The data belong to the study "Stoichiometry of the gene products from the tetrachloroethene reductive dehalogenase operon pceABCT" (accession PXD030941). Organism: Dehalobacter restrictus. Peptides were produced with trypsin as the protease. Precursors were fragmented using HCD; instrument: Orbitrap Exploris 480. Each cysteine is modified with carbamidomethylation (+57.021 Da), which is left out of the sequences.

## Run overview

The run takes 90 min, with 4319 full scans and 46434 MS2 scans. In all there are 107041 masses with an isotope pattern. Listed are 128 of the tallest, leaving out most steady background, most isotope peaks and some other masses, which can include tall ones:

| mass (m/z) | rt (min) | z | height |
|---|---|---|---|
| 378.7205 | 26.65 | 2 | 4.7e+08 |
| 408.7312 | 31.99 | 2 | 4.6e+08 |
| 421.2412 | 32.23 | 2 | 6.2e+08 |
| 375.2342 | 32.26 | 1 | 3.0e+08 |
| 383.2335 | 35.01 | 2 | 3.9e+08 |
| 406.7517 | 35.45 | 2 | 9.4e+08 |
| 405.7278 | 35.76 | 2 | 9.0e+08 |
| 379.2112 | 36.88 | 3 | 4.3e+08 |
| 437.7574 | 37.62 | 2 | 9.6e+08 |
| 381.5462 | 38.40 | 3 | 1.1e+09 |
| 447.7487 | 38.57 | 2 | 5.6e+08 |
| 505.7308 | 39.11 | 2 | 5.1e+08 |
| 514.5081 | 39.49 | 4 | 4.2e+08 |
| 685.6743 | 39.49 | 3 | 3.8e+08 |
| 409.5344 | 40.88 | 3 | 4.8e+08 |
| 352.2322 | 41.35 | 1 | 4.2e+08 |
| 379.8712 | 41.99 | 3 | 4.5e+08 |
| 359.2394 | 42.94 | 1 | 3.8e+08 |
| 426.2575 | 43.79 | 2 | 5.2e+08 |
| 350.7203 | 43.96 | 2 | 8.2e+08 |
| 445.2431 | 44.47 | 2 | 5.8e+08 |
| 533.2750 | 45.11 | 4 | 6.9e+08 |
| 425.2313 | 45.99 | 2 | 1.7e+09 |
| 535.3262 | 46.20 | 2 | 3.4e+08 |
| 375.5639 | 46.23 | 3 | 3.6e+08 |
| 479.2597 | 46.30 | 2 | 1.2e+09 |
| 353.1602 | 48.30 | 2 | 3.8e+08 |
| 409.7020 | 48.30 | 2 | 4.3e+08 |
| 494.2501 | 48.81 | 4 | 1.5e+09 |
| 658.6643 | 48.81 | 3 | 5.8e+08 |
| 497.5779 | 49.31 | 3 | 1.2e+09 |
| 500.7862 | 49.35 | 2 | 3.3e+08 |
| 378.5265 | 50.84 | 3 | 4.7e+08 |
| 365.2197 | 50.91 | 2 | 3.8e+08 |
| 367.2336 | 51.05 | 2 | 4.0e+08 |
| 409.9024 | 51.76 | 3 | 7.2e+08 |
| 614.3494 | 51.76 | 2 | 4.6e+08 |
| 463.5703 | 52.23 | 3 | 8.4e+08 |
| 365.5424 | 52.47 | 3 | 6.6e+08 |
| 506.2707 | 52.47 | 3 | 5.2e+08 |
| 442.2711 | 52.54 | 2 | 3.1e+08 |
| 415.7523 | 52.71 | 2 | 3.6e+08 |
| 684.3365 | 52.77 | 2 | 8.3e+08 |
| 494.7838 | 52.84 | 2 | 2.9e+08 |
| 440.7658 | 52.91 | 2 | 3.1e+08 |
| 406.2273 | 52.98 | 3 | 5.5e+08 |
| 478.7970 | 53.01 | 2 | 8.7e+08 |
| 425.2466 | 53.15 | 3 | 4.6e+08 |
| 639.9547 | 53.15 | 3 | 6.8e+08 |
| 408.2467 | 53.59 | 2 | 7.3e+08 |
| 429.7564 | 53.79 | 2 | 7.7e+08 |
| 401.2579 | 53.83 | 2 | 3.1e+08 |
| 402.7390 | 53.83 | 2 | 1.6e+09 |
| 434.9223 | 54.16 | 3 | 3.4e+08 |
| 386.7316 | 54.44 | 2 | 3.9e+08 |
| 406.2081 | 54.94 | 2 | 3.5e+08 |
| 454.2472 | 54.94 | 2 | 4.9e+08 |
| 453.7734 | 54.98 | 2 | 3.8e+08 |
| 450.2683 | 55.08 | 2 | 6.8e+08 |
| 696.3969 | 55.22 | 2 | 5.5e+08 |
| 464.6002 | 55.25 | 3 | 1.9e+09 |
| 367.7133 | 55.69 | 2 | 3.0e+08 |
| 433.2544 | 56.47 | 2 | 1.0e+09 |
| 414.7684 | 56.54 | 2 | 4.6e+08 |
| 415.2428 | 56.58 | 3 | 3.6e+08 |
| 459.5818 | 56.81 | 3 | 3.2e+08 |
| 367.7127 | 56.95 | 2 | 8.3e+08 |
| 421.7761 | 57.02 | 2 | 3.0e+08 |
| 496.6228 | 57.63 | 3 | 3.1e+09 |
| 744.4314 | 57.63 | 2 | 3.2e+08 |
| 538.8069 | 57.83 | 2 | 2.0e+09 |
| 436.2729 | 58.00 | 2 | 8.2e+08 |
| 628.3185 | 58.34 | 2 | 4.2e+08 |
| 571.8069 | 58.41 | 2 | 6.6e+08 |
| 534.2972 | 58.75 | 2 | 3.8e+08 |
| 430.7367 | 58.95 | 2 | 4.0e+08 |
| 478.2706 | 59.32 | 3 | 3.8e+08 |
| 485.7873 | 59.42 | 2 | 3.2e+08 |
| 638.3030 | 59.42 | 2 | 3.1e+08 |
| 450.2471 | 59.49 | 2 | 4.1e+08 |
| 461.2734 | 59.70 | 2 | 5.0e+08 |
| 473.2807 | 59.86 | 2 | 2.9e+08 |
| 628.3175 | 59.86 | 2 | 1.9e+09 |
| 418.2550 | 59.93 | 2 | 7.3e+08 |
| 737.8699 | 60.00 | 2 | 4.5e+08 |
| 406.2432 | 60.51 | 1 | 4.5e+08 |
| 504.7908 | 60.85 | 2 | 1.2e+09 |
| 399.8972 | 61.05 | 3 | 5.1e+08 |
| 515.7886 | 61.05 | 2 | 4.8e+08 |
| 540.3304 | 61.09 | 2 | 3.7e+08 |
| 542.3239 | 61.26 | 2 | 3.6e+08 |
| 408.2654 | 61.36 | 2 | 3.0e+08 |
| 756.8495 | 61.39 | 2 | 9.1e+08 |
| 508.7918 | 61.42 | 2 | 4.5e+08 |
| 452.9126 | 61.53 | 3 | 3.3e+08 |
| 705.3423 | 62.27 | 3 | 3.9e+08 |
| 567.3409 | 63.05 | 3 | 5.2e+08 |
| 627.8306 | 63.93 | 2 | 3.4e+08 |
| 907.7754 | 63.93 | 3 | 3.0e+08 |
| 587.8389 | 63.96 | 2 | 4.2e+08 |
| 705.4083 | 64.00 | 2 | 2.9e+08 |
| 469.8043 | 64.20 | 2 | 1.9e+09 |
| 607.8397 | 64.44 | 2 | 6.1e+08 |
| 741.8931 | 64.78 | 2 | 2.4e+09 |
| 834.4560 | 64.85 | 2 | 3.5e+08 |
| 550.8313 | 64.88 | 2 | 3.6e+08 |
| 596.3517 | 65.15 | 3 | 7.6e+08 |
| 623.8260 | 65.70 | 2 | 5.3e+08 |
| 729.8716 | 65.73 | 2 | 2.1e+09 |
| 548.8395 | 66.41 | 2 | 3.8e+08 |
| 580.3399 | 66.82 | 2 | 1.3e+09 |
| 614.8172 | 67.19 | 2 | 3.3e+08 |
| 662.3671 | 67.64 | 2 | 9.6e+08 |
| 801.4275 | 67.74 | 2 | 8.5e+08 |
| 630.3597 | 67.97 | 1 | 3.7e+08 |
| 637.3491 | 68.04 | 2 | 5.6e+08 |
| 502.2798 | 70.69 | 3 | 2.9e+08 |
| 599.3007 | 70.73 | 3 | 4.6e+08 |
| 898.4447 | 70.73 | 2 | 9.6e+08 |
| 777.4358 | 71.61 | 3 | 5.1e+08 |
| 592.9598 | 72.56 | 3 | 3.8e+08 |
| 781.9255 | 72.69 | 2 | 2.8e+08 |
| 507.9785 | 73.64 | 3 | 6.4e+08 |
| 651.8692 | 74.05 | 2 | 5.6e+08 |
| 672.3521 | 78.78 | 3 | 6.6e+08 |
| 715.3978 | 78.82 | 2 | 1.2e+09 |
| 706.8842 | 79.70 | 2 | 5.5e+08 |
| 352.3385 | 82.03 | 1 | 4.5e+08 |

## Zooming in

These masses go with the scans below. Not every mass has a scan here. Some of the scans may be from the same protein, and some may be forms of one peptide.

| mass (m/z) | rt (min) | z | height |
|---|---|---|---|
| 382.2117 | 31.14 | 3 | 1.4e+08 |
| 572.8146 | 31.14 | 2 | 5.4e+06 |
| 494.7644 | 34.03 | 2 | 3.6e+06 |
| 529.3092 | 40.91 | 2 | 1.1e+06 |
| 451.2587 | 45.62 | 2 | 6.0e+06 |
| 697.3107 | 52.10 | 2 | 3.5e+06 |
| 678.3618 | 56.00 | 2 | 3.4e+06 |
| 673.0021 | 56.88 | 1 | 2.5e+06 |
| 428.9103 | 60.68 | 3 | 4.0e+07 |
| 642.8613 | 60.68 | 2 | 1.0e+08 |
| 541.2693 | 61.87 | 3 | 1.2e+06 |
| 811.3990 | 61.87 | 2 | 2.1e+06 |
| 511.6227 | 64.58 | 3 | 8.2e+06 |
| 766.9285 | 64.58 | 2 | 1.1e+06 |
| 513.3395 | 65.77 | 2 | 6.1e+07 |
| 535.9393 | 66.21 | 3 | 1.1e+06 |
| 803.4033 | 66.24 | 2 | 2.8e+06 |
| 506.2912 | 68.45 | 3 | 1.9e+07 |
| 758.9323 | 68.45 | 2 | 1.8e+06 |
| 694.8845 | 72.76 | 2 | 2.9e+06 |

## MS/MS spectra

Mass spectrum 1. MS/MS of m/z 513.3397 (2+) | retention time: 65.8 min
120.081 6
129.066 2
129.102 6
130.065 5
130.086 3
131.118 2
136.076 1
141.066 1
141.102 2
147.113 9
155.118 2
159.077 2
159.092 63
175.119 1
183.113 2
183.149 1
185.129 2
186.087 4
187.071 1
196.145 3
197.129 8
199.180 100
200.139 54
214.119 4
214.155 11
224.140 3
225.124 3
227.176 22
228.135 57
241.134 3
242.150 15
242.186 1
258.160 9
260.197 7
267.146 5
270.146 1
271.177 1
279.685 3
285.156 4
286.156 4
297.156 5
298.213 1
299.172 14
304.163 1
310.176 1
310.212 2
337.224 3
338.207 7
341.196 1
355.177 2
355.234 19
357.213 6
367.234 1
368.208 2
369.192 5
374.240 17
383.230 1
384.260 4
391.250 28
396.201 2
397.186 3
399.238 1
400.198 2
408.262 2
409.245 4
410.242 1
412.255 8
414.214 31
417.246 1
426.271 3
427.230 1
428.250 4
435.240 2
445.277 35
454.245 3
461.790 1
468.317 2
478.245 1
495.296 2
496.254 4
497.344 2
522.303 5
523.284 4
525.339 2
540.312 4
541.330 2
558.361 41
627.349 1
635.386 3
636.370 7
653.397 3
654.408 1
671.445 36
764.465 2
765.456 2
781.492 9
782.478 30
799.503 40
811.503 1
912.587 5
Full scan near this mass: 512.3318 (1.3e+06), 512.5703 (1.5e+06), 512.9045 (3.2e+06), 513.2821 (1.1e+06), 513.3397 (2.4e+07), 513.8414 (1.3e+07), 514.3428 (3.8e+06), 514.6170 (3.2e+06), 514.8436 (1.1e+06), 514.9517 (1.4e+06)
Peak identities: y1 = 147.113, y2 = 260.197, y3 = 374.240, y4 = 445.277, y5 = 558.361, y5++ = 279.685, y6 = 671.445, y7 = 799.503, y8 = 912.587, b2 = 227.176, b3 = 355.234, b4 = 468.317, y1-H2O = 129.102, y1-NH3 = 130.086, y2-H2O = 242.186, y3-NH3 = 357.213, y4-NH3 = 428.250, y5-NH3 = 541.330, y7-NH3 = 782.478, b3-H2O = 337.224, b3-NH3 = 338.207, a2 = 199.180, internal-LA = 185.129, internal-AN = 186.087, internal-NL-CO = 200.139, internal-IQ-CO = 214.155, internal-NL = 228.135, internal-IQ = 242.150, internal-ILA = 298.213, internal-LAN = 299.172, internal-ILAN = 412.255, internal-QILA = 426.271
Possible sequences:
  LIQILANLK | confident

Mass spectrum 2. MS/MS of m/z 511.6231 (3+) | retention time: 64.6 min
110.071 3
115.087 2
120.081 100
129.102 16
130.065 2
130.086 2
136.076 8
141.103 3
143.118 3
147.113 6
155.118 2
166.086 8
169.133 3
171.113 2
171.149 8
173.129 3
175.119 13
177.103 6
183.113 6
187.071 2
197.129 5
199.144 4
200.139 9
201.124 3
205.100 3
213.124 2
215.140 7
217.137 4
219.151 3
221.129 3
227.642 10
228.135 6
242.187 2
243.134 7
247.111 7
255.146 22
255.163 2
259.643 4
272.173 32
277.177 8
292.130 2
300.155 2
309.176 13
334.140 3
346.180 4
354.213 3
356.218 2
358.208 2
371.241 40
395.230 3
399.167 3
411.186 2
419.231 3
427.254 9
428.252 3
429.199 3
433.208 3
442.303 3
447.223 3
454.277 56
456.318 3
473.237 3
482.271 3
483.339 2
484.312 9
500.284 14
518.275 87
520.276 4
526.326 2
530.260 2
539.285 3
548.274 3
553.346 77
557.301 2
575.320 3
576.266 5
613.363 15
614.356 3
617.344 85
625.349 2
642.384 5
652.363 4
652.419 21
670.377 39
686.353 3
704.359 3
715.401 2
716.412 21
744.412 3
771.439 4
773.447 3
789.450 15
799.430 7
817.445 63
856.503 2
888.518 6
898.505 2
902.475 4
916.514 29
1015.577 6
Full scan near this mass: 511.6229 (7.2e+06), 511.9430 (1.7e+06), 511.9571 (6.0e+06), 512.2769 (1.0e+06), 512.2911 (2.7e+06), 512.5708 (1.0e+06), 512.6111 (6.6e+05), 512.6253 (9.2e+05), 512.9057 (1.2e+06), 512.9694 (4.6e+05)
Peak identities: y1 = 175.119, y2 = 272.173, y3 = 371.241, y4 = 518.275, y4++ = 259.643, y5 = 617.344, y5++ = 309.176, y6 = 716.412, b2 = 242.187, b4 = 484.312, b6 = 670.377, b7 = 817.445, b8 = 916.514, b9 = 1015.577, y2-NH3 = 255.146, y3-NH3 = 354.213, y4-CH4SO = 454.277, y4-CH4SO++ = 227.642, y5-CH4SO = 553.346, y5-CH4SO++ = 277.177, y8-CH4SO = 856.503, b6-H2O = 652.363, b7-H2O = 799.430, b8-H2O = 898.505, a4 = 456.318, a6 = 642.384, a7 = 789.450, a8 = 888.518, internal-VP-CO = 169.133, internal-VV-CO = 171.149, internal-EG = 187.071, internal-VP = 197.129, internal-VV = 199.144, internal-LE-CO = 215.140, internal-LE = 243.134, internal-VM(ox) = 247.111, internal-LEG = 300.155, internal-EGF = 334.140, internal-VVM(ox) = 346.180, internal-LEL = 356.218, internal-ELEG = 429.199, internal-EGFV = 433.208, internal-LEGF = 447.223, imm F = 120.081
Possible sequences:
  KLELEGFVVM(ox)VPR | confident
Probable second peptide in the scan: INYQIGTMIEVPR (3+, m/z 511.94): b2 = 228.135, y4 = 500.284, y5 = 613.363, y6 = 744.412, y8 = 902.475

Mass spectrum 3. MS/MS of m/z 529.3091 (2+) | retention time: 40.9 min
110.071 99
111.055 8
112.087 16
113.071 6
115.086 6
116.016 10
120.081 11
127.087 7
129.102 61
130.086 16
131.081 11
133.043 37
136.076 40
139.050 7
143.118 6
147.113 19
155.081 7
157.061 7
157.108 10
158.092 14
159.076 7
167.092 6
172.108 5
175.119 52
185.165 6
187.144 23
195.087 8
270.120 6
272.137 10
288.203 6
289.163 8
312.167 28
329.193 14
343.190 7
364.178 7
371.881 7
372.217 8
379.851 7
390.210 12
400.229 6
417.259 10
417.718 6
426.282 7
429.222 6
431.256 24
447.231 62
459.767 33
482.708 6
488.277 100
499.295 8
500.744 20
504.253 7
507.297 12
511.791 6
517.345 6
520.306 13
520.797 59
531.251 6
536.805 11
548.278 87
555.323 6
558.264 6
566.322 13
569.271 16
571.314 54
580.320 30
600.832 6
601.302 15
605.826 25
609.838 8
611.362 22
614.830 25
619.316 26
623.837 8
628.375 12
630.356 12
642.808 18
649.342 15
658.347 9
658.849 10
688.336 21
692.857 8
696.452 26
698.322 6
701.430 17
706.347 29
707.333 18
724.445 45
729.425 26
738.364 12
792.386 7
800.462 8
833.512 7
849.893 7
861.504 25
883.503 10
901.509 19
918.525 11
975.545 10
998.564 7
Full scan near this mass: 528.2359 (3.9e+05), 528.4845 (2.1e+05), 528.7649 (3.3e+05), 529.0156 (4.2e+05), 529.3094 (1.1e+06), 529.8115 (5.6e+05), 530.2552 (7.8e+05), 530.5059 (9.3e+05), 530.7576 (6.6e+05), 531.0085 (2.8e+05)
Peak identities: y1 = 175.119, y3 = 329.193, y5 = 499.295, y8 = 800.462, y9 = 901.509, b6 = 630.356, b7 = 729.425, b9 = 883.503, y1-H2O = 157.108, y1-NH3 = 158.092, y3-NH3 = 312.167, a7 = 701.430, parent-H2O++ = 520.306, parent-NH3++ = 520.797, imm R-NH3 = 112.087
Possible sequences:
  RTTSLAVPGR | fairly confident

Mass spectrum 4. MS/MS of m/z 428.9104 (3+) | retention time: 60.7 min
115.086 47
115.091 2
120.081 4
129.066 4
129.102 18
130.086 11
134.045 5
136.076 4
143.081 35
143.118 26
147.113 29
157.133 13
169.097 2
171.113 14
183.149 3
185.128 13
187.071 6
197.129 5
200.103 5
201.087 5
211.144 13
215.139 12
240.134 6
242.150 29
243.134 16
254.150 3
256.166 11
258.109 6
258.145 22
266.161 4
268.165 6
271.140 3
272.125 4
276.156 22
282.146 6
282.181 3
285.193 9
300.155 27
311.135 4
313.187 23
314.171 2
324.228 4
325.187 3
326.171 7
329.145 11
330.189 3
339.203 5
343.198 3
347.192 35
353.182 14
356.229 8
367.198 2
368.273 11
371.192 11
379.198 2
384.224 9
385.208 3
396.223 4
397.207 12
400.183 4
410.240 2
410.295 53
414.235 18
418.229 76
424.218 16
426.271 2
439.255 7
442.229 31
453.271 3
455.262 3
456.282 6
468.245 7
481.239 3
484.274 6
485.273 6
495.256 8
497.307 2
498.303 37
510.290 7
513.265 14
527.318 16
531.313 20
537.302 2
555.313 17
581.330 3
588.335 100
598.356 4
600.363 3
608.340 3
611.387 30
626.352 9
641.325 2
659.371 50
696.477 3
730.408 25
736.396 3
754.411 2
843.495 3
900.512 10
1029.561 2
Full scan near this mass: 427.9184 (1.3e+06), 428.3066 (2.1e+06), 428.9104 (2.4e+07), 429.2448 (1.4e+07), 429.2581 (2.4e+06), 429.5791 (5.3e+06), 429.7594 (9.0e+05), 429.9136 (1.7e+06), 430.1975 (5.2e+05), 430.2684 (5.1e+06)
Peak identities: y1 = 147.113, y2 = 276.156, y3 = 347.192, y4 = 418.229, y5 = 531.313, y5++ = 266.161, y6 = 588.335, y7 = 659.371, y7++ = 330.189, y8 = 730.408, y9 = 843.495, y10 = 900.512, y11 = 1029.561, b2 = 143.081, b3 = 256.166, b4 = 385.208, b5 = 442.229, b6 = 555.313, b7 = 626.352, b9 = 754.411, y1-H2O = 129.102, y1-NH3 = 130.086, y2-H2O = 258.145, b4-H2O = 367.198, b5-H2O = 424.218, b6-H2O = 537.302, b7-H2O = 608.340, b9-H2O = 736.396, a2 = 115.086, a5 = 414.235, a6 = 527.318, a7 = 598.356, internal-AG = 129.066, internal-GL-CO = 143.118, internal-AL-CO = 157.133, internal-GL = 171.113, internal-AL = 185.128, internal-EG = 187.071, internal-AAG = 200.103, internal-AE = 201.087, internal-LE-CO = 215.139, internal-GLA = 242.150, internal-LE = 243.134, internal-AAE = 272.125, internal-LEG-H2O = 282.146, internal-LEG = 300.155, internal-GLAA = 313.187, internal-ALE = 314.171, internal-ALEG = 371.192
Possible sequences:
  AALEGLAAGLAAEK | confident

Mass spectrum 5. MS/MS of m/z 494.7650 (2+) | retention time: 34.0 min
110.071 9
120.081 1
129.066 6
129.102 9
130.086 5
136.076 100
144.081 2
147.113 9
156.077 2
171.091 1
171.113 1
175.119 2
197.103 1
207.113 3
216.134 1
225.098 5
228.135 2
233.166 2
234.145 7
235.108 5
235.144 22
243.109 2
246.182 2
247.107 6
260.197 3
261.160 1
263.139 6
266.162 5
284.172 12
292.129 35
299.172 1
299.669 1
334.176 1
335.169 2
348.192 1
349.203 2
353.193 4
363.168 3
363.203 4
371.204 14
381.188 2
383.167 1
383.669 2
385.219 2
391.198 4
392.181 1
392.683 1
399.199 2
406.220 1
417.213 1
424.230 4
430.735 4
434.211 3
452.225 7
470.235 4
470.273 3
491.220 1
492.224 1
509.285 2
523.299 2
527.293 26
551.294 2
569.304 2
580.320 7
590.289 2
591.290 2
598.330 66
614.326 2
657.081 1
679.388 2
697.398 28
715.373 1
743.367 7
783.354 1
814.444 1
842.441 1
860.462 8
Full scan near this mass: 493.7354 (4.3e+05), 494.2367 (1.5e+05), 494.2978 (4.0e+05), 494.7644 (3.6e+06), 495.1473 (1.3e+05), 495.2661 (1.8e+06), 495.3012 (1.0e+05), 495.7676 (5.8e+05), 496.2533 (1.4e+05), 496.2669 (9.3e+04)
Peak identities: y1 = 147.113, y2 = 284.172, y3 = 371.204, y4 = 470.273, y5 = 527.293, y6 = 598.330, y6++ = 299.669, y7 = 697.398, y7++ = 349.203, y8 = 860.462, y8++ = 430.735, b2 = 129.066, b3 = 292.129, b4 = 391.198, y1-H2O = 129.102, y1-NH3 = 130.086, y2-H2O = 266.162, y3-H2O = 353.193, y5-H2O = 509.285, y6-H2O = 580.320, y7-H2O = 679.388, a4 = 363.203, internal-VA = 171.113, internal-SH-CO = 197.103, internal-AY-CO = 207.113, internal-SH = 225.098, internal-VAG = 228.135, internal-AY = 235.108, internal-YV-CO = 235.144, internal-YV = 263.139, internal-AYV = 334.176, internal-GVSH = 381.188, imm H = 110.071, imm Y = 136.076
Possible sequences:
  GAYVAGVSHK | confident

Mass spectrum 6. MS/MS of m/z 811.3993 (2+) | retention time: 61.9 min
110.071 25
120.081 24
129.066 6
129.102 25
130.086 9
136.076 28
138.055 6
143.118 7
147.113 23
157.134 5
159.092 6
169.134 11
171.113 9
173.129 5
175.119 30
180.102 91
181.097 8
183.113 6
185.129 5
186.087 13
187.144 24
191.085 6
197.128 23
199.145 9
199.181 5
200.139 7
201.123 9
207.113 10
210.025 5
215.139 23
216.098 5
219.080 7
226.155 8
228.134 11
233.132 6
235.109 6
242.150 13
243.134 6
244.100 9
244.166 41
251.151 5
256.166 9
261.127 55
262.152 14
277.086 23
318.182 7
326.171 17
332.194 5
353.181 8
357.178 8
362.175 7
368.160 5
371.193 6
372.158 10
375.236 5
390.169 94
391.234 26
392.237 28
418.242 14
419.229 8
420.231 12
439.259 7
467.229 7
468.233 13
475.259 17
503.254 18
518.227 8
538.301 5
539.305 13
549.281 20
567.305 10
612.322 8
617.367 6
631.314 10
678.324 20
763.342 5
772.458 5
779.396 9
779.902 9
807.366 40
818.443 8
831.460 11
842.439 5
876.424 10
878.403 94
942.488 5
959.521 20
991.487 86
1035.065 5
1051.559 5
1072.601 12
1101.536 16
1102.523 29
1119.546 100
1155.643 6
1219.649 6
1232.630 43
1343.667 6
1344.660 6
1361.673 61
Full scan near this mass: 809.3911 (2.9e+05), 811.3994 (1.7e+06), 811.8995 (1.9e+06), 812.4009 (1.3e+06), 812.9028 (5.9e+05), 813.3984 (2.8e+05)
Peak identities: y1 = 175.119, y2 = 262.152, y4 = 418.242, y5 = 549.281, y6 = 678.324, y7 = 807.366, y8 = 878.403, y9 = 991.487, y10 = 1119.546, y11 = 1232.630, y12 = 1361.673, b2 = 261.127, b3 = 390.169, b4 = 503.254, b5 = 631.314, y10-H2O = 1101.536, y10-NH3 = 1102.523, y12-H2O = 1343.667, b2-CH4SO = 197.128, b3-CH4SO = 326.171, b3-H2O = 372.158, a2 = 233.132, a3 = 362.175, a4 = 475.259, parent-CH4SO++ = 779.396, internal-LA-CO = 157.134, internal-LA = 185.129, internal-EI-CO = 215.139, internal-IQ = 242.150, internal-EI = 243.134, internal-M(ox)E = 277.086, internal-EIQ-H2O = 353.181, internal-EIQ = 371.193, internal-M(ox)EIQ = 518.227, parent-CH4SO++ iso1 = 779.902, y12-H2O iso1 = 1344.660
Possible sequences:
  LM(ox)EIQLAEEMGVSR | confident

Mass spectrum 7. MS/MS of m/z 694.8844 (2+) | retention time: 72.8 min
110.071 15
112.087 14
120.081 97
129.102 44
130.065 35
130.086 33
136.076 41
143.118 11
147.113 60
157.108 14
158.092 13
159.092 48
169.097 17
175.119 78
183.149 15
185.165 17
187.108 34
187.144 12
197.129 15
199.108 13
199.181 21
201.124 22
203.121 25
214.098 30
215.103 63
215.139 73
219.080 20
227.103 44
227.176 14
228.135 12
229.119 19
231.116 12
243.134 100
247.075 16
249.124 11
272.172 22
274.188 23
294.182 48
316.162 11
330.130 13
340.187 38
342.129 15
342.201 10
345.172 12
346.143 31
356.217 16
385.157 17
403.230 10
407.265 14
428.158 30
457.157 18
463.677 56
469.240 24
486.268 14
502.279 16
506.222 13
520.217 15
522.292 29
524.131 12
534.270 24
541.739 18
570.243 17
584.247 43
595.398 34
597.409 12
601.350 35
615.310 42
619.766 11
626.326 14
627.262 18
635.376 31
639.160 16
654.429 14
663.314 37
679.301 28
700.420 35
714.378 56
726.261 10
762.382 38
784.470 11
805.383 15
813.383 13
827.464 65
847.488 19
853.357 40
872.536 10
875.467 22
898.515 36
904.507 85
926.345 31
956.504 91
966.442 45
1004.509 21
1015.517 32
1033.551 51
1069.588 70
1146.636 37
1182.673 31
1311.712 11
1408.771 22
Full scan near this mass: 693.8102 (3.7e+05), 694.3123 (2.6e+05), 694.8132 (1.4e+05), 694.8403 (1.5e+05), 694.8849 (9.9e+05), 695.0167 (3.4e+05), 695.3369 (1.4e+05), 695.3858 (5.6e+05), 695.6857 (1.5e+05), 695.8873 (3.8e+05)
Peak identities: y1 = 175.119, y2 = 272.172, y4 = 502.279, y5 = 601.350, y6 = 700.420, y7 = 847.488, y8 = 904.507, y9 = 1033.551, y10 = 1146.636, b2 = 243.134, b3 = 356.217, y1-H2O = 157.108, y1-NH3 = 158.092, y6-NH3++ = 342.201, a2 = 215.139, imm R-NH3 = 112.087, imm F = 120.081
Possible sequences:
  LELEGFVVMVPR | confident

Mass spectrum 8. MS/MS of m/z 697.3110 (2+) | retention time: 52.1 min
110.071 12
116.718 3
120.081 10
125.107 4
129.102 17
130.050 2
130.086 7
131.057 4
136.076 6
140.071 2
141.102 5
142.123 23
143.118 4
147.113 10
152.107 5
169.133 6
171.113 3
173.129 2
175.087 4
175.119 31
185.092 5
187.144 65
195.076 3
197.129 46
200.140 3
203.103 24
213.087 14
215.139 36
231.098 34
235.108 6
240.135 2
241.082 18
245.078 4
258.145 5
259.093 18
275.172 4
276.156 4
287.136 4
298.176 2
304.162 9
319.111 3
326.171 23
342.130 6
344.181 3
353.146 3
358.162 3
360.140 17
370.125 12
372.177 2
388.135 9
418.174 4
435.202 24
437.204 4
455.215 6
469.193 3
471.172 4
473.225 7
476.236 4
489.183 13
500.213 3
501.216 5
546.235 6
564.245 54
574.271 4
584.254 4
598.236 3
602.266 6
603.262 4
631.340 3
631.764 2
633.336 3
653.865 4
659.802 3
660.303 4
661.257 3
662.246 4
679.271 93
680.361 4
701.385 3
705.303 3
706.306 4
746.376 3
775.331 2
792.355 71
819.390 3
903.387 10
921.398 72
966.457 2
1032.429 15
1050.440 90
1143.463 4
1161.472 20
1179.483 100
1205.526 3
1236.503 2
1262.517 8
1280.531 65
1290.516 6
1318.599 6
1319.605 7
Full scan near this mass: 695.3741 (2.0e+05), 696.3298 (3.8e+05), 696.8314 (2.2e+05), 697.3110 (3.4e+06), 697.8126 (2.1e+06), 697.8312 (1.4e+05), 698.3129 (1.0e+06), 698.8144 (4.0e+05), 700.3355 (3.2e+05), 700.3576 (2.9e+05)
Peak identities: y1 = 175.119, y2 = 304.162, y3 = 435.202, y4 = 564.245, y5 = 679.271, y6 = 792.355, y7 = 921.398, y8 = 1050.440, y9 = 1179.483, y10 = 1280.531, b2 = 215.139, b3 = 344.181, b4 = 473.225, b5 = 602.266, y2-NH3 = 287.136, y3-NH3 = 418.174, y4-H2O = 546.235, y5-H2O = 661.257, y5-NH3 = 662.246, y6-NH3 = 775.331, y7-H2O = 903.387, y8-H2O = 1032.429, y9-H2O = 1161.472, y10-H2O = 1262.517, y10-H2O++ = 631.764, b2-H2O = 197.129, b3-H2O = 326.171, b4-H2O = 455.215, b5-H2O = 584.254, a2 = 187.144, a5 = 574.271, internal-TE-CO = 203.103, internal-TE-H2O = 213.087, internal-TE = 231.098, internal-EE-H2O = 241.082, internal-DE = 245.078, internal-EE = 259.093, internal-TEE-H2O = 342.130, internal-EID = 358.162, internal-TEE = 360.140, internal-EEE-H2O = 370.125, internal-EEI = 372.177, internal-EEE = 388.135, internal-TEEE = 489.183, internal-EEEI = 501.216
Possible sequences:
  ITEEEIDEMER | confident

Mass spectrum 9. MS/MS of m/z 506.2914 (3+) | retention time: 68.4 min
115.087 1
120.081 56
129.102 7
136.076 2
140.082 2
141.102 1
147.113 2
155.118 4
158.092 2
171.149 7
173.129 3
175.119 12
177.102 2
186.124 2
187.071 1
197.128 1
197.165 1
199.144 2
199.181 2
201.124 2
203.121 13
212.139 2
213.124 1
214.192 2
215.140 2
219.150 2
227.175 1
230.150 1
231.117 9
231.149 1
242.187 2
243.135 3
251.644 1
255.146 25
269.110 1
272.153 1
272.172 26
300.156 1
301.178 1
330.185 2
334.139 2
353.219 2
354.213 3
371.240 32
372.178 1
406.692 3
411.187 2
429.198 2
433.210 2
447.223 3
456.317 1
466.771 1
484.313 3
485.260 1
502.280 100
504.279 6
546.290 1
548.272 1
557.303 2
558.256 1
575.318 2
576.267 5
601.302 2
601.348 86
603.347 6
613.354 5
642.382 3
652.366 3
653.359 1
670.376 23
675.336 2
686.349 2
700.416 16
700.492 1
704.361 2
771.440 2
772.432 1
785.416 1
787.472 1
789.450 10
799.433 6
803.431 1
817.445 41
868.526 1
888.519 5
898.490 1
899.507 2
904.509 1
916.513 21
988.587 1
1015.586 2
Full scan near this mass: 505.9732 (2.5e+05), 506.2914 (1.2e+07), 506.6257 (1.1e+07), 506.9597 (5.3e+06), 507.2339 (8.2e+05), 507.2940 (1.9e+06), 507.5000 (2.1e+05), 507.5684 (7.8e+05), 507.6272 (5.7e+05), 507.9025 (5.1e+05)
Against scan 2, the neutral mass is about 16.00 Da lighter. The peaks in common include that scan's b4, b6, b7, b8, b9, y1, y2 and y3. Shifted by that mass, divided by the ion's charge: that scan's y4 to 502.280, y4++ to 251.644, y5 to 601.348, y5++ to 301.178, y6 to 700.416.
Peak identities: y1 = 175.119, y2 = 272.172, y3 = 371.240, y3++ = 186.124, y4 = 502.280, y4++ = 251.644, y5 = 601.348, y5++ = 301.178, y6 = 700.416, y8 = 904.509, b2 = 242.187, b4 = 484.313, b5 = 613.354, b6 = 670.376, b7 = 817.445, b8 = 916.513, b9 = 1015.586, y1-NH3 = 158.092, y2-NH3 = 255.146, y3-NH3 = 354.213, b3-H2O = 353.219, b6-H2O = 652.366, b7-H2O = 799.433, a2 = 214.192, a4 = 456.317, a6 = 642.382, a7 = 789.450, a8 = 888.519, internal-VV-CO = 171.149, internal-EG = 187.071, internal-VP = 197.128, internal-VV = 199.144, internal-VM-CO = 203.121, internal-LE-CO = 215.140, internal-VM = 231.117, internal-LE = 243.135, internal-LEG = 300.156, internal-VVM = 330.185, internal-EGF = 334.139, internal-ELE = 372.178, internal-ELEG = 429.198, internal-EGFV = 433.210, internal-LEGF = 447.223, internal-LELE = 485.260, imm F = 120.081
Possible sequences:
  KLELEGFVVMVPR | confident

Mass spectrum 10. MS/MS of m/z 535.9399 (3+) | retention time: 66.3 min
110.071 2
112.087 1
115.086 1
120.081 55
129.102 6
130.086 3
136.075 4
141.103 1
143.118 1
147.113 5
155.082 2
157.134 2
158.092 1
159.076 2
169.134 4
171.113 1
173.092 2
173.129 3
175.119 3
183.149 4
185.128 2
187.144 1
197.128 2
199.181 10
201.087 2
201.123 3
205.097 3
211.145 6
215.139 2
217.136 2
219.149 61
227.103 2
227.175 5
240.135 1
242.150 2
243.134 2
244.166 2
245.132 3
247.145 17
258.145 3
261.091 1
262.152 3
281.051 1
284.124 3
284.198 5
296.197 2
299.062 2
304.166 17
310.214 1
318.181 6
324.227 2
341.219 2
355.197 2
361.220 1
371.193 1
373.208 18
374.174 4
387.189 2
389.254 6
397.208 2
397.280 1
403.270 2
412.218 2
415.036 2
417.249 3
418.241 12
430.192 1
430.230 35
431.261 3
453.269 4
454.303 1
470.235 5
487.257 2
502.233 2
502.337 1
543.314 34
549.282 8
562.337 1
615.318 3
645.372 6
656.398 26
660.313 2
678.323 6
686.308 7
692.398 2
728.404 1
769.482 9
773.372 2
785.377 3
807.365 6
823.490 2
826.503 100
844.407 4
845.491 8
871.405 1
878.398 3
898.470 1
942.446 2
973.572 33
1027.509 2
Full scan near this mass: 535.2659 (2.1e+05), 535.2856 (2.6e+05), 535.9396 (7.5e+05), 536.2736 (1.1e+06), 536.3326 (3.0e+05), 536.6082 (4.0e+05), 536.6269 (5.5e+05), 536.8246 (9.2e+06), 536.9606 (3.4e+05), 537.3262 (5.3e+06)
Against scan 6, the neutral mass is about 15.99 Da lighter. The peaks in common include scan 6's y1, y2, y4, y5, y6, y7 and y8. Moved by the same mass: scan 6's b3 to 374.174, b4 to 487.257, b5 to 615.318.
Peak identities: y1 = 175.119, y2 = 262.152, y3 = 361.220, y4 = 418.241, y5 = 549.282, y6 = 678.323, y7 = 807.365, y8 = 878.398, b2 = 245.132, b3 = 374.174, b4 = 487.257, b5 = 615.318, b6 = 728.404, y1-NH3 = 158.092, y6-H2O = 660.313, a2 = 217.136, imm R-NH3 = 112.087
Possible sequences:
  LMEIQLAEEMGVSR | fairly confident

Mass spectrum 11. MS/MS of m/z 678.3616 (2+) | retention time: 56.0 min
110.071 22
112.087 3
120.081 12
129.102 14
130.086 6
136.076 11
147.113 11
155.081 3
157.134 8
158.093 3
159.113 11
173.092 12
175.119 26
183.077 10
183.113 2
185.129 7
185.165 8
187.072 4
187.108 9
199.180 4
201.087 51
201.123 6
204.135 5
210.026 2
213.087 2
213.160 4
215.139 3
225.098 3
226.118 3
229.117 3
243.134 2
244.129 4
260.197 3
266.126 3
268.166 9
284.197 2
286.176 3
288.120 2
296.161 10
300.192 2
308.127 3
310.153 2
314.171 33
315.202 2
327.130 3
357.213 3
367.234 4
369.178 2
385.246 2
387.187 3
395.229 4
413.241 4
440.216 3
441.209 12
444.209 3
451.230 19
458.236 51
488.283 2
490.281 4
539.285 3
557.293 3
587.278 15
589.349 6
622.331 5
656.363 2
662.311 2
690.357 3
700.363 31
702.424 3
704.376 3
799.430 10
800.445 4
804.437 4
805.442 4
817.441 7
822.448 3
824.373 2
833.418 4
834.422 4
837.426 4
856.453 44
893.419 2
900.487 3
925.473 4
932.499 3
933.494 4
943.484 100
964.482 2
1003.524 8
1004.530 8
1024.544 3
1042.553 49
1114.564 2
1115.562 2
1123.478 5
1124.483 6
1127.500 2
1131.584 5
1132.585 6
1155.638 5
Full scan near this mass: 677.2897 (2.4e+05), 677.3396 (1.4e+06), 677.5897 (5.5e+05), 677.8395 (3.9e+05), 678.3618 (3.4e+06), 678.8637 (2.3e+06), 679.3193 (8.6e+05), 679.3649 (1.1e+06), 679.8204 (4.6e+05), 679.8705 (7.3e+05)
Peak identities: y1 = 175.119, y4 = 458.236, y5 = 587.278, y6 = 700.363, y7 = 799.430, y8 = 856.453, y9 = 943.484, y10 = 1042.553, y11 = 1155.638, b2 = 201.087, b3 = 314.171, b4 = 413.241, b6 = 557.293, b7 = 656.363, y1-NH3 = 158.093, y4-NH3 = 441.209, y9-H2O = 925.473, y10-H2O = 1024.544, b2-H2O = 183.077, b3-H2O = 296.161, b4-H2O = 395.229, b6-H2O = 539.285, a2 = 173.092, a3 = 286.176, a4 = 385.246, internal-PG = 155.081, internal-VS-CO = 159.113, internal-IV-CO = 185.165, internal-GE = 187.072, internal-VS = 187.108, internal-IV = 213.160, internal-LE-CO = 215.139, internal-VSG-H2O = 226.118, internal-LE = 243.134, internal-VSG = 244.129, internal-AIV = 284.197, internal-IVS = 300.192, imm R-NH3 = 112.087
Possible sequences:
  EAIVSGVLEPGER | confident
Probable second peptide in the scan: IAATHAGISVGEDGASHQAVEDVALMR (4+, m/z 677.09): b2 = 185.129, b4 = 357.213, y4 = 490.281, y5 = 589.349, b7 = 622.331, y6 = 704.376, b9 = 822.448, y7 = 833.418, y9 = 1003.524, y10 = 1131.584

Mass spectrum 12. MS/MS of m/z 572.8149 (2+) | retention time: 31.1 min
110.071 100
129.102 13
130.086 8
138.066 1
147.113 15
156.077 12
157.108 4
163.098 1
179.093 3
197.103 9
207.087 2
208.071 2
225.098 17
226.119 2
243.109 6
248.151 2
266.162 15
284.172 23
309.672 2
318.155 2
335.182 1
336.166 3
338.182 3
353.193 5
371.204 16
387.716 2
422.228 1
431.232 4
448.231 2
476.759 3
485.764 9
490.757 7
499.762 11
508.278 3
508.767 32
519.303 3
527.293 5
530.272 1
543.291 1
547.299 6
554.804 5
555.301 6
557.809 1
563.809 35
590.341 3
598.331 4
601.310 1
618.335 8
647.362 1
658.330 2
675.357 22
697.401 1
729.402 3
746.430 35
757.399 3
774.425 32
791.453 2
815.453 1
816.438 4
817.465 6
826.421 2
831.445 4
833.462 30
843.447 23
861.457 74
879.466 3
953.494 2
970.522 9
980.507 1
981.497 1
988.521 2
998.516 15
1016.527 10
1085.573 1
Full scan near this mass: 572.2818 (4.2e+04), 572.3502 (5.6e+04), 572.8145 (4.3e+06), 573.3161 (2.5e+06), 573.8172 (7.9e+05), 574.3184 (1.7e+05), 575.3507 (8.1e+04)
Against scan 5, the neutral mass is about 156.10 Da heavier. Recurring here: that scan's y1, y2, y3, y5, y6 and y7. Moved by the same mass: that scan's b3 to 448.231 (b4 here), b4 to 547.299 (b5 here).
Peak identities: y1 = 147.113, y2 = 284.172, y3 = 371.204, y5 = 527.293, y6 = 598.331, y7 = 697.401, y10 = 988.521, b4 = 448.231, b5 = 547.299, b6 = 618.335, b6++ = 309.672, b7 = 675.357, b7++ = 338.182, b8 = 774.425, b8++ = 387.716, b9 = 861.457, b9++ = 431.232, b10 = 998.516, b10++ = 499.762, y1-H2O = 129.102, y1-NH3 = 130.086, y2-H2O = 266.162, y3-H2O = 353.193, b2-NH3 = 197.103, b5-NH3 = 530.272, b6-NH3 = 601.310, b7-NH3 = 658.330, b8-NH3 = 757.399, b9-H2O = 843.447, b9-H2O++ = 422.228, b10-H2O = 980.507, b10-NH3 = 981.497, b10-H2O++ = 490.757, a5 = 519.303, a6 = 590.341, a7 = 647.362, a8 = 746.430, a9 = 833.462, a10 = 970.522, parent-H2O++ = 563.809, internal-SH-H2O = 207.087, internal-SH = 225.098, imm H = 110.071
Possible sequences:
  RGAYVAGVSHK | confident

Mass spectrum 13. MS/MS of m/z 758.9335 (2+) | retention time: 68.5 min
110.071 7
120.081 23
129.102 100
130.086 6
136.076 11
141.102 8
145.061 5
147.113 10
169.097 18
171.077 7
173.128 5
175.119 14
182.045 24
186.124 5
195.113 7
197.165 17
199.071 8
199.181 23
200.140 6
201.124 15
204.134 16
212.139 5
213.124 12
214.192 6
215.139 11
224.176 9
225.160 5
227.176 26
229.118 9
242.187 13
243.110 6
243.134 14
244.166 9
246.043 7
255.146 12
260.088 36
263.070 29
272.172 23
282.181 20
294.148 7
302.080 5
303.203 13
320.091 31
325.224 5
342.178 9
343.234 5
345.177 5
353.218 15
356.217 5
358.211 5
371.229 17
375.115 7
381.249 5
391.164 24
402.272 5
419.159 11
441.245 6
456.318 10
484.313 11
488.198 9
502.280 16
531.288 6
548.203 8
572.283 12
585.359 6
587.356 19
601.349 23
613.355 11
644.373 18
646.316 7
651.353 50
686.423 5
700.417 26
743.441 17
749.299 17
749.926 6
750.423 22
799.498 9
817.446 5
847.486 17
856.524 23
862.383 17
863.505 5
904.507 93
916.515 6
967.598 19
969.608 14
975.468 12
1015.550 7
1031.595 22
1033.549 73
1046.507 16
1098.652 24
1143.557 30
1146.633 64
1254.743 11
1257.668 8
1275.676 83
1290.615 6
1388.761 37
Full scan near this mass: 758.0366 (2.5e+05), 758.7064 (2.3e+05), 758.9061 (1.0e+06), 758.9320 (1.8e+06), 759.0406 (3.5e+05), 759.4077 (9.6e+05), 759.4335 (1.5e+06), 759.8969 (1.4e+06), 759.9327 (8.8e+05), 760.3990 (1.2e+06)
The same neutral mass as scan 9, in a different charge state and at about the same time. Shared peaks include that scan's b7, b8, y1, y2, y4, y5, y6 and y8.
Peak identities: y1 = 175.119, y2 = 272.172, y4 = 502.280, y5 = 601.349, y6 = 700.417, y7 = 847.486, y8 = 904.507, y9 = 1033.549, y11 = 1275.676, y12 = 1388.761, b2 = 242.187, b3 = 371.229, b4 = 484.313, b5 = 613.355, b7 = 817.446, b8 = 916.515, y2-NH3 = 255.146, y11-H2O = 1257.668, b2-H2O = 224.176, b2-NH3 = 225.160, b3-H2O = 353.218, a2 = 214.192, a3 = 343.234, a4 = 456.318, a5 = 585.359, parent-H2O++ = 749.926, parent-NH3++ = 750.423, internal-LEL = 356.217, imm F = 120.081
Possible sequences:
  KLELEGFVVMVPR | confident
Probable second peptide in the scan: DM(ox)GVEILVNQVVGK (2+, m/z 758.91): y1 = 147.113, y2 = 204.134, b2 = 263.070, y3 = 303.203, b3 = 320.091, y4 = 402.272, b4 = 419.159, b5 = 548.203, y6 = 644.373, y7 = 743.441, y8 = 856.524, y9 = 969.608, y10 = 1098.652, y12 = 1254.743

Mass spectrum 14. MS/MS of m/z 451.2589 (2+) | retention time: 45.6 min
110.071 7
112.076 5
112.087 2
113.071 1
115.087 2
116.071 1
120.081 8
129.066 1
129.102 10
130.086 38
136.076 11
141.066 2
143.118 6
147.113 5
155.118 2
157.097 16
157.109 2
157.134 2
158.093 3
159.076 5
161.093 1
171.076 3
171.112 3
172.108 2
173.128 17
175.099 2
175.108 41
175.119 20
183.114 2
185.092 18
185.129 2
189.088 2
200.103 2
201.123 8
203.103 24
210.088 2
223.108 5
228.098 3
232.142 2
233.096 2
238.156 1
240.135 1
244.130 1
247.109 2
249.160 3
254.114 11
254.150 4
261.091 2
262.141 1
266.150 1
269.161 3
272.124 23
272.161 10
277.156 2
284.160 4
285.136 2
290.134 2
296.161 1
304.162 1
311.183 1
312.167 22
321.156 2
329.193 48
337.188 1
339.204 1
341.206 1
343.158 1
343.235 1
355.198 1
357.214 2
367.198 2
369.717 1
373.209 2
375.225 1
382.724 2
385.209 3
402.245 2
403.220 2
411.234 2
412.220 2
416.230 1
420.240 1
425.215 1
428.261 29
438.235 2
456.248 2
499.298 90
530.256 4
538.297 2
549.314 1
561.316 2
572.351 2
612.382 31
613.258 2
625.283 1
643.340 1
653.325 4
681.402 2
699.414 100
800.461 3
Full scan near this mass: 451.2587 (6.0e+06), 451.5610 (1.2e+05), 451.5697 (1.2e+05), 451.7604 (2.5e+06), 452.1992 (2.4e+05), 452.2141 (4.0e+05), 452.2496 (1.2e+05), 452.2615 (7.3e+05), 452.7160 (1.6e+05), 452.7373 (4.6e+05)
Relative to scan 3, this peptide measures about 156.10 Da lighter. The peaks in common include scan 3's y1, y3, y5 and y8.
Peak identities: y1 = 175.119, y2 = 232.142, y3 = 329.193, y4 = 428.261, y5 = 499.298, y6 = 612.382, y7 = 699.414, y8 = 800.461, b2 = 203.103, b3 = 290.134, b4 = 403.220, y1-H2O = 157.109, y1-NH3 = 158.093, y3-H2O = 311.183, y3-NH3 = 312.167, y4-NH3 = 411.234, y7-H2O = 681.402, y7-H2O++ = 341.206, b2-H2O = 185.092, b3-H2O = 272.124, b4-H2O = 385.209, b5-H2O = 456.248, a2 = 175.108, a3 = 262.141, a4 = 375.225, internal-AV-CO = 143.118, internal-LA-CO = 157.134, internal-TS-CO = 161.093, internal-TS-H2O = 171.076, internal-AV = 171.112, internal-SL-CO = 173.128, internal-SL-H2O = 183.114, internal-LA = 185.129, internal-TS = 189.088, internal-SL = 201.123, internal-VPG = 254.150, internal-SLA = 272.161, internal-TSLA = 373.209, imm R-NH3 = 112.087
Possible sequences:
  TTSLAVPGR | confident

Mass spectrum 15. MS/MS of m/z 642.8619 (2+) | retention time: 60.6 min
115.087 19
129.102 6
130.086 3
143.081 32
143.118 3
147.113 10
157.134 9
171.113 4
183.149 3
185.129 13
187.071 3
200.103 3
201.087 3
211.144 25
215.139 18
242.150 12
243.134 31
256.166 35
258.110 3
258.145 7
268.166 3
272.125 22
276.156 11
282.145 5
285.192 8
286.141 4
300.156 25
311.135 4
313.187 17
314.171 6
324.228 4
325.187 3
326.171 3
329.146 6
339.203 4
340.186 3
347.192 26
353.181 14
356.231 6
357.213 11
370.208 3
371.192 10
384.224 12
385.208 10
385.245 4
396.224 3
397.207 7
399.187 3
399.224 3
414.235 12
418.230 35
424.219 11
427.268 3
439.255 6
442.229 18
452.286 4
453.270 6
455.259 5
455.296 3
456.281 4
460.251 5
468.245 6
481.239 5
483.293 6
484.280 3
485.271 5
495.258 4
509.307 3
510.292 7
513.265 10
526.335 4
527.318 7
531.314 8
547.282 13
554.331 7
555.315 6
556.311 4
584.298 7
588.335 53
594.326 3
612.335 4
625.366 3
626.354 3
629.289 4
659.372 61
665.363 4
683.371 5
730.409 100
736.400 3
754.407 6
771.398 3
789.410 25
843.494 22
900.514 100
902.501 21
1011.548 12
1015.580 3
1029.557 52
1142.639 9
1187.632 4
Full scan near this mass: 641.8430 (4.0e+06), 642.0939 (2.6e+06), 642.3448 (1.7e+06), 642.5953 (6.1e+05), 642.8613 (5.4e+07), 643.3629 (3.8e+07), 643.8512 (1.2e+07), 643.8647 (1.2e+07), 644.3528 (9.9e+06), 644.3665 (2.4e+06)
Same neutral mass as scan 4, in a different charge state and at about the same time. Recurring here: scan 4's y4, y5, y6, y7, y8, y9, y10 and y11.
Peak identities: y1 = 147.113, y2 = 276.156, y3 = 347.192, y4 = 418.230, y5 = 531.314, y6 = 588.335, y7 = 659.372, y8 = 730.409, y9 = 843.494, y10 = 900.514, y11 = 1029.557, y12 = 1142.639, b2 = 143.081, b3 = 256.166, b4 = 385.208, b5 = 442.229, b6 = 555.315, b7 = 626.354, b9 = 754.407, y1-H2O = 129.102, y1-NH3 = 130.086, y2-H2O = 258.145, y11-H2O = 1011.548, b5-H2O = 424.219, b9-H2O = 736.400, a2 = 115.087, a4 = 357.213, a5 = 414.235, a6 = 527.318, internal-GL-CO = 143.118, internal-AL-CO = 157.134, internal-GL = 171.113, internal-AL = 185.129, internal-EG = 187.071, internal-AAG = 200.103, internal-AE = 201.087, internal-LE-CO = 215.139, internal-GLA = 242.150, internal-LE = 243.134, internal-AAE = 272.125, internal-LEG-H2O = 282.145, internal-LEG = 300.156, internal-GLAA = 313.187, internal-ALE = 314.171, internal-ALEG = 371.192
Possible sequences:
  AALEGLAAGLAAEK | confident

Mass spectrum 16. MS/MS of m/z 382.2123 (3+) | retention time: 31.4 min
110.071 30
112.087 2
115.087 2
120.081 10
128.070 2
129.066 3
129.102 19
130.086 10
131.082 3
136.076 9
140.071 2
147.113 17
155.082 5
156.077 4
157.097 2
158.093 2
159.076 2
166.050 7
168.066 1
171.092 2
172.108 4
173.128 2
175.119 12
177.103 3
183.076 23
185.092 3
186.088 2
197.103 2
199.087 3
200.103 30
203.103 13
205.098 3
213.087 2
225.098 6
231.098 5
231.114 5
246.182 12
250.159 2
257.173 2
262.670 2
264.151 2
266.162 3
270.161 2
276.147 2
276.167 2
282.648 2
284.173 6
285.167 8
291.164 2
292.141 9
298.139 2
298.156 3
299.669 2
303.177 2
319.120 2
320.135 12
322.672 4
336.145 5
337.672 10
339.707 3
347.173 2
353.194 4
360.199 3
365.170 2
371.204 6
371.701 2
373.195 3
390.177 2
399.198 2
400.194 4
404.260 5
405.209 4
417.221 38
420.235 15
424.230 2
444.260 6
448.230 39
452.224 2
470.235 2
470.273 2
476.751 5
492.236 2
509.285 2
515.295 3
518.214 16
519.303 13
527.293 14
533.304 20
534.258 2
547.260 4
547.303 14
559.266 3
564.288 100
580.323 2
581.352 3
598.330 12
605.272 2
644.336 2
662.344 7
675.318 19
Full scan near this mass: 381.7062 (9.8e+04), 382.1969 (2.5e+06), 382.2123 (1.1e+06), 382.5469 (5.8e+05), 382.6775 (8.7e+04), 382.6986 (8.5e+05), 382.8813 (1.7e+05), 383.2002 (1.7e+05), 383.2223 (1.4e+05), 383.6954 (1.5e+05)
The same neutral mass as scan 12, in a different charge state and at about the same time. Recurring here: that scan's b4, b5, y1, y2, y3, y5 and y6.
Peak identities: y1 = 147.113, y2 = 284.173, y3 = 371.204, y4 = 470.273, y5 = 527.293, y5++ = 264.151, y6 = 598.330, y6++ = 299.669, b3 = 285.167, b4 = 448.230, b5 = 547.303, y1-H2O = 129.102, y1-NH3 = 130.086, y2-H2O = 266.162, y3-H2O = 353.194, y3-H2O++ = 177.103, y5-H2O = 509.285, y6-H2O = 580.323, b2-NH3 = 197.103, a3 = 257.173, a4 = 420.235, a5 = 519.303, imm H = 110.071, imm R-NH3 = 112.087, imm Y = 136.076
Possible sequences:
  RGAYVAGVSHK | confident

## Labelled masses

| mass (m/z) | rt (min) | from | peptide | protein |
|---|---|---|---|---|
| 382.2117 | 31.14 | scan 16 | RGAYVAGVSHK | FCD domain-containing protein (A0A857DFT6) |
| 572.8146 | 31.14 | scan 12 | RGAYVAGVSHK | FCD domain-containing protein (A0A857DFT6) |
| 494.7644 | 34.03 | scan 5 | GAYVAGVSHK | FCD domain-containing protein (A0A857DFT6) |
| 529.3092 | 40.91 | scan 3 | RTTSLAVPGR | FCD domain-containing protein (A0A857DFT6) |
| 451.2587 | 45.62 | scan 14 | TTSLAVPGR | FCD domain-containing protein (A0A857DFT6) |
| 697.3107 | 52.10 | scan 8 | ITEEEIDEMER | FCD domain-containing protein (A0A857DFT6) |
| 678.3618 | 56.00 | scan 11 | EAIVSGVLEPGER | FCD domain-containing protein (A0A857DFT6) |
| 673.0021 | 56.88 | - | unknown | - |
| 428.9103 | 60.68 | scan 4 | AALEGLAAGLAAEK | FCD domain-containing protein (A0A857DFT6) |
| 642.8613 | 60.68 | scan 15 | AALEGLAAGLAAEK | FCD domain-containing protein (A0A857DFT6) |
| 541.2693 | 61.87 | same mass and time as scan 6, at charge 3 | LM(ox)EIQLAEEMGVSR | FCD domain-containing protein (A0A857DFT6) |
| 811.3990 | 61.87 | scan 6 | LM(ox)EIQLAEEMGVSR | FCD domain-containing protein (A0A857DFT6) |
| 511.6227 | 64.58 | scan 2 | KLELEGFVVM(ox)VPR | FCD domain-containing protein (A0A857DFT6) |
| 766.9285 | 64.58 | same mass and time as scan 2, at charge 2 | KLELEGFVVM(ox)VPR | FCD domain-containing protein (A0A857DFT6) |
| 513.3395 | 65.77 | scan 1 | LIQILANLK | FCD domain-containing protein (A0A857DFT6) |
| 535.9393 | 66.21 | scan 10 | LMEIQLAEEMGVSR | FCD domain-containing protein (A0A857DFT6) |
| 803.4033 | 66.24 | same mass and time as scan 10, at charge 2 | LMEIQLAEEMGVSR | FCD domain-containing protein (A0A857DFT6) |
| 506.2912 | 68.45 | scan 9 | KLELEGFVVMVPR | FCD domain-containing protein (A0A857DFT6) |
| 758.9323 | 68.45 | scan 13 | KLELEGFVVMVPR | FCD domain-containing protein (A0A857DFT6) |
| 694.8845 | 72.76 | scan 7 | LELEGFVVMVPR | FCD domain-containing protein (A0A857DFT6) |

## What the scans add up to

- Scans 1, 2, 3, 4, 5, 6, 7, 8, 9, 10, 11, 12, 13, 14, 15 and 16: 11 peptides of FCD domain-containing protein (GQ588_01130, A0A857DFT6). These scans cover residues 26-52, 61-84, 94-118, 152-160 and 167-176 of its 228 residues.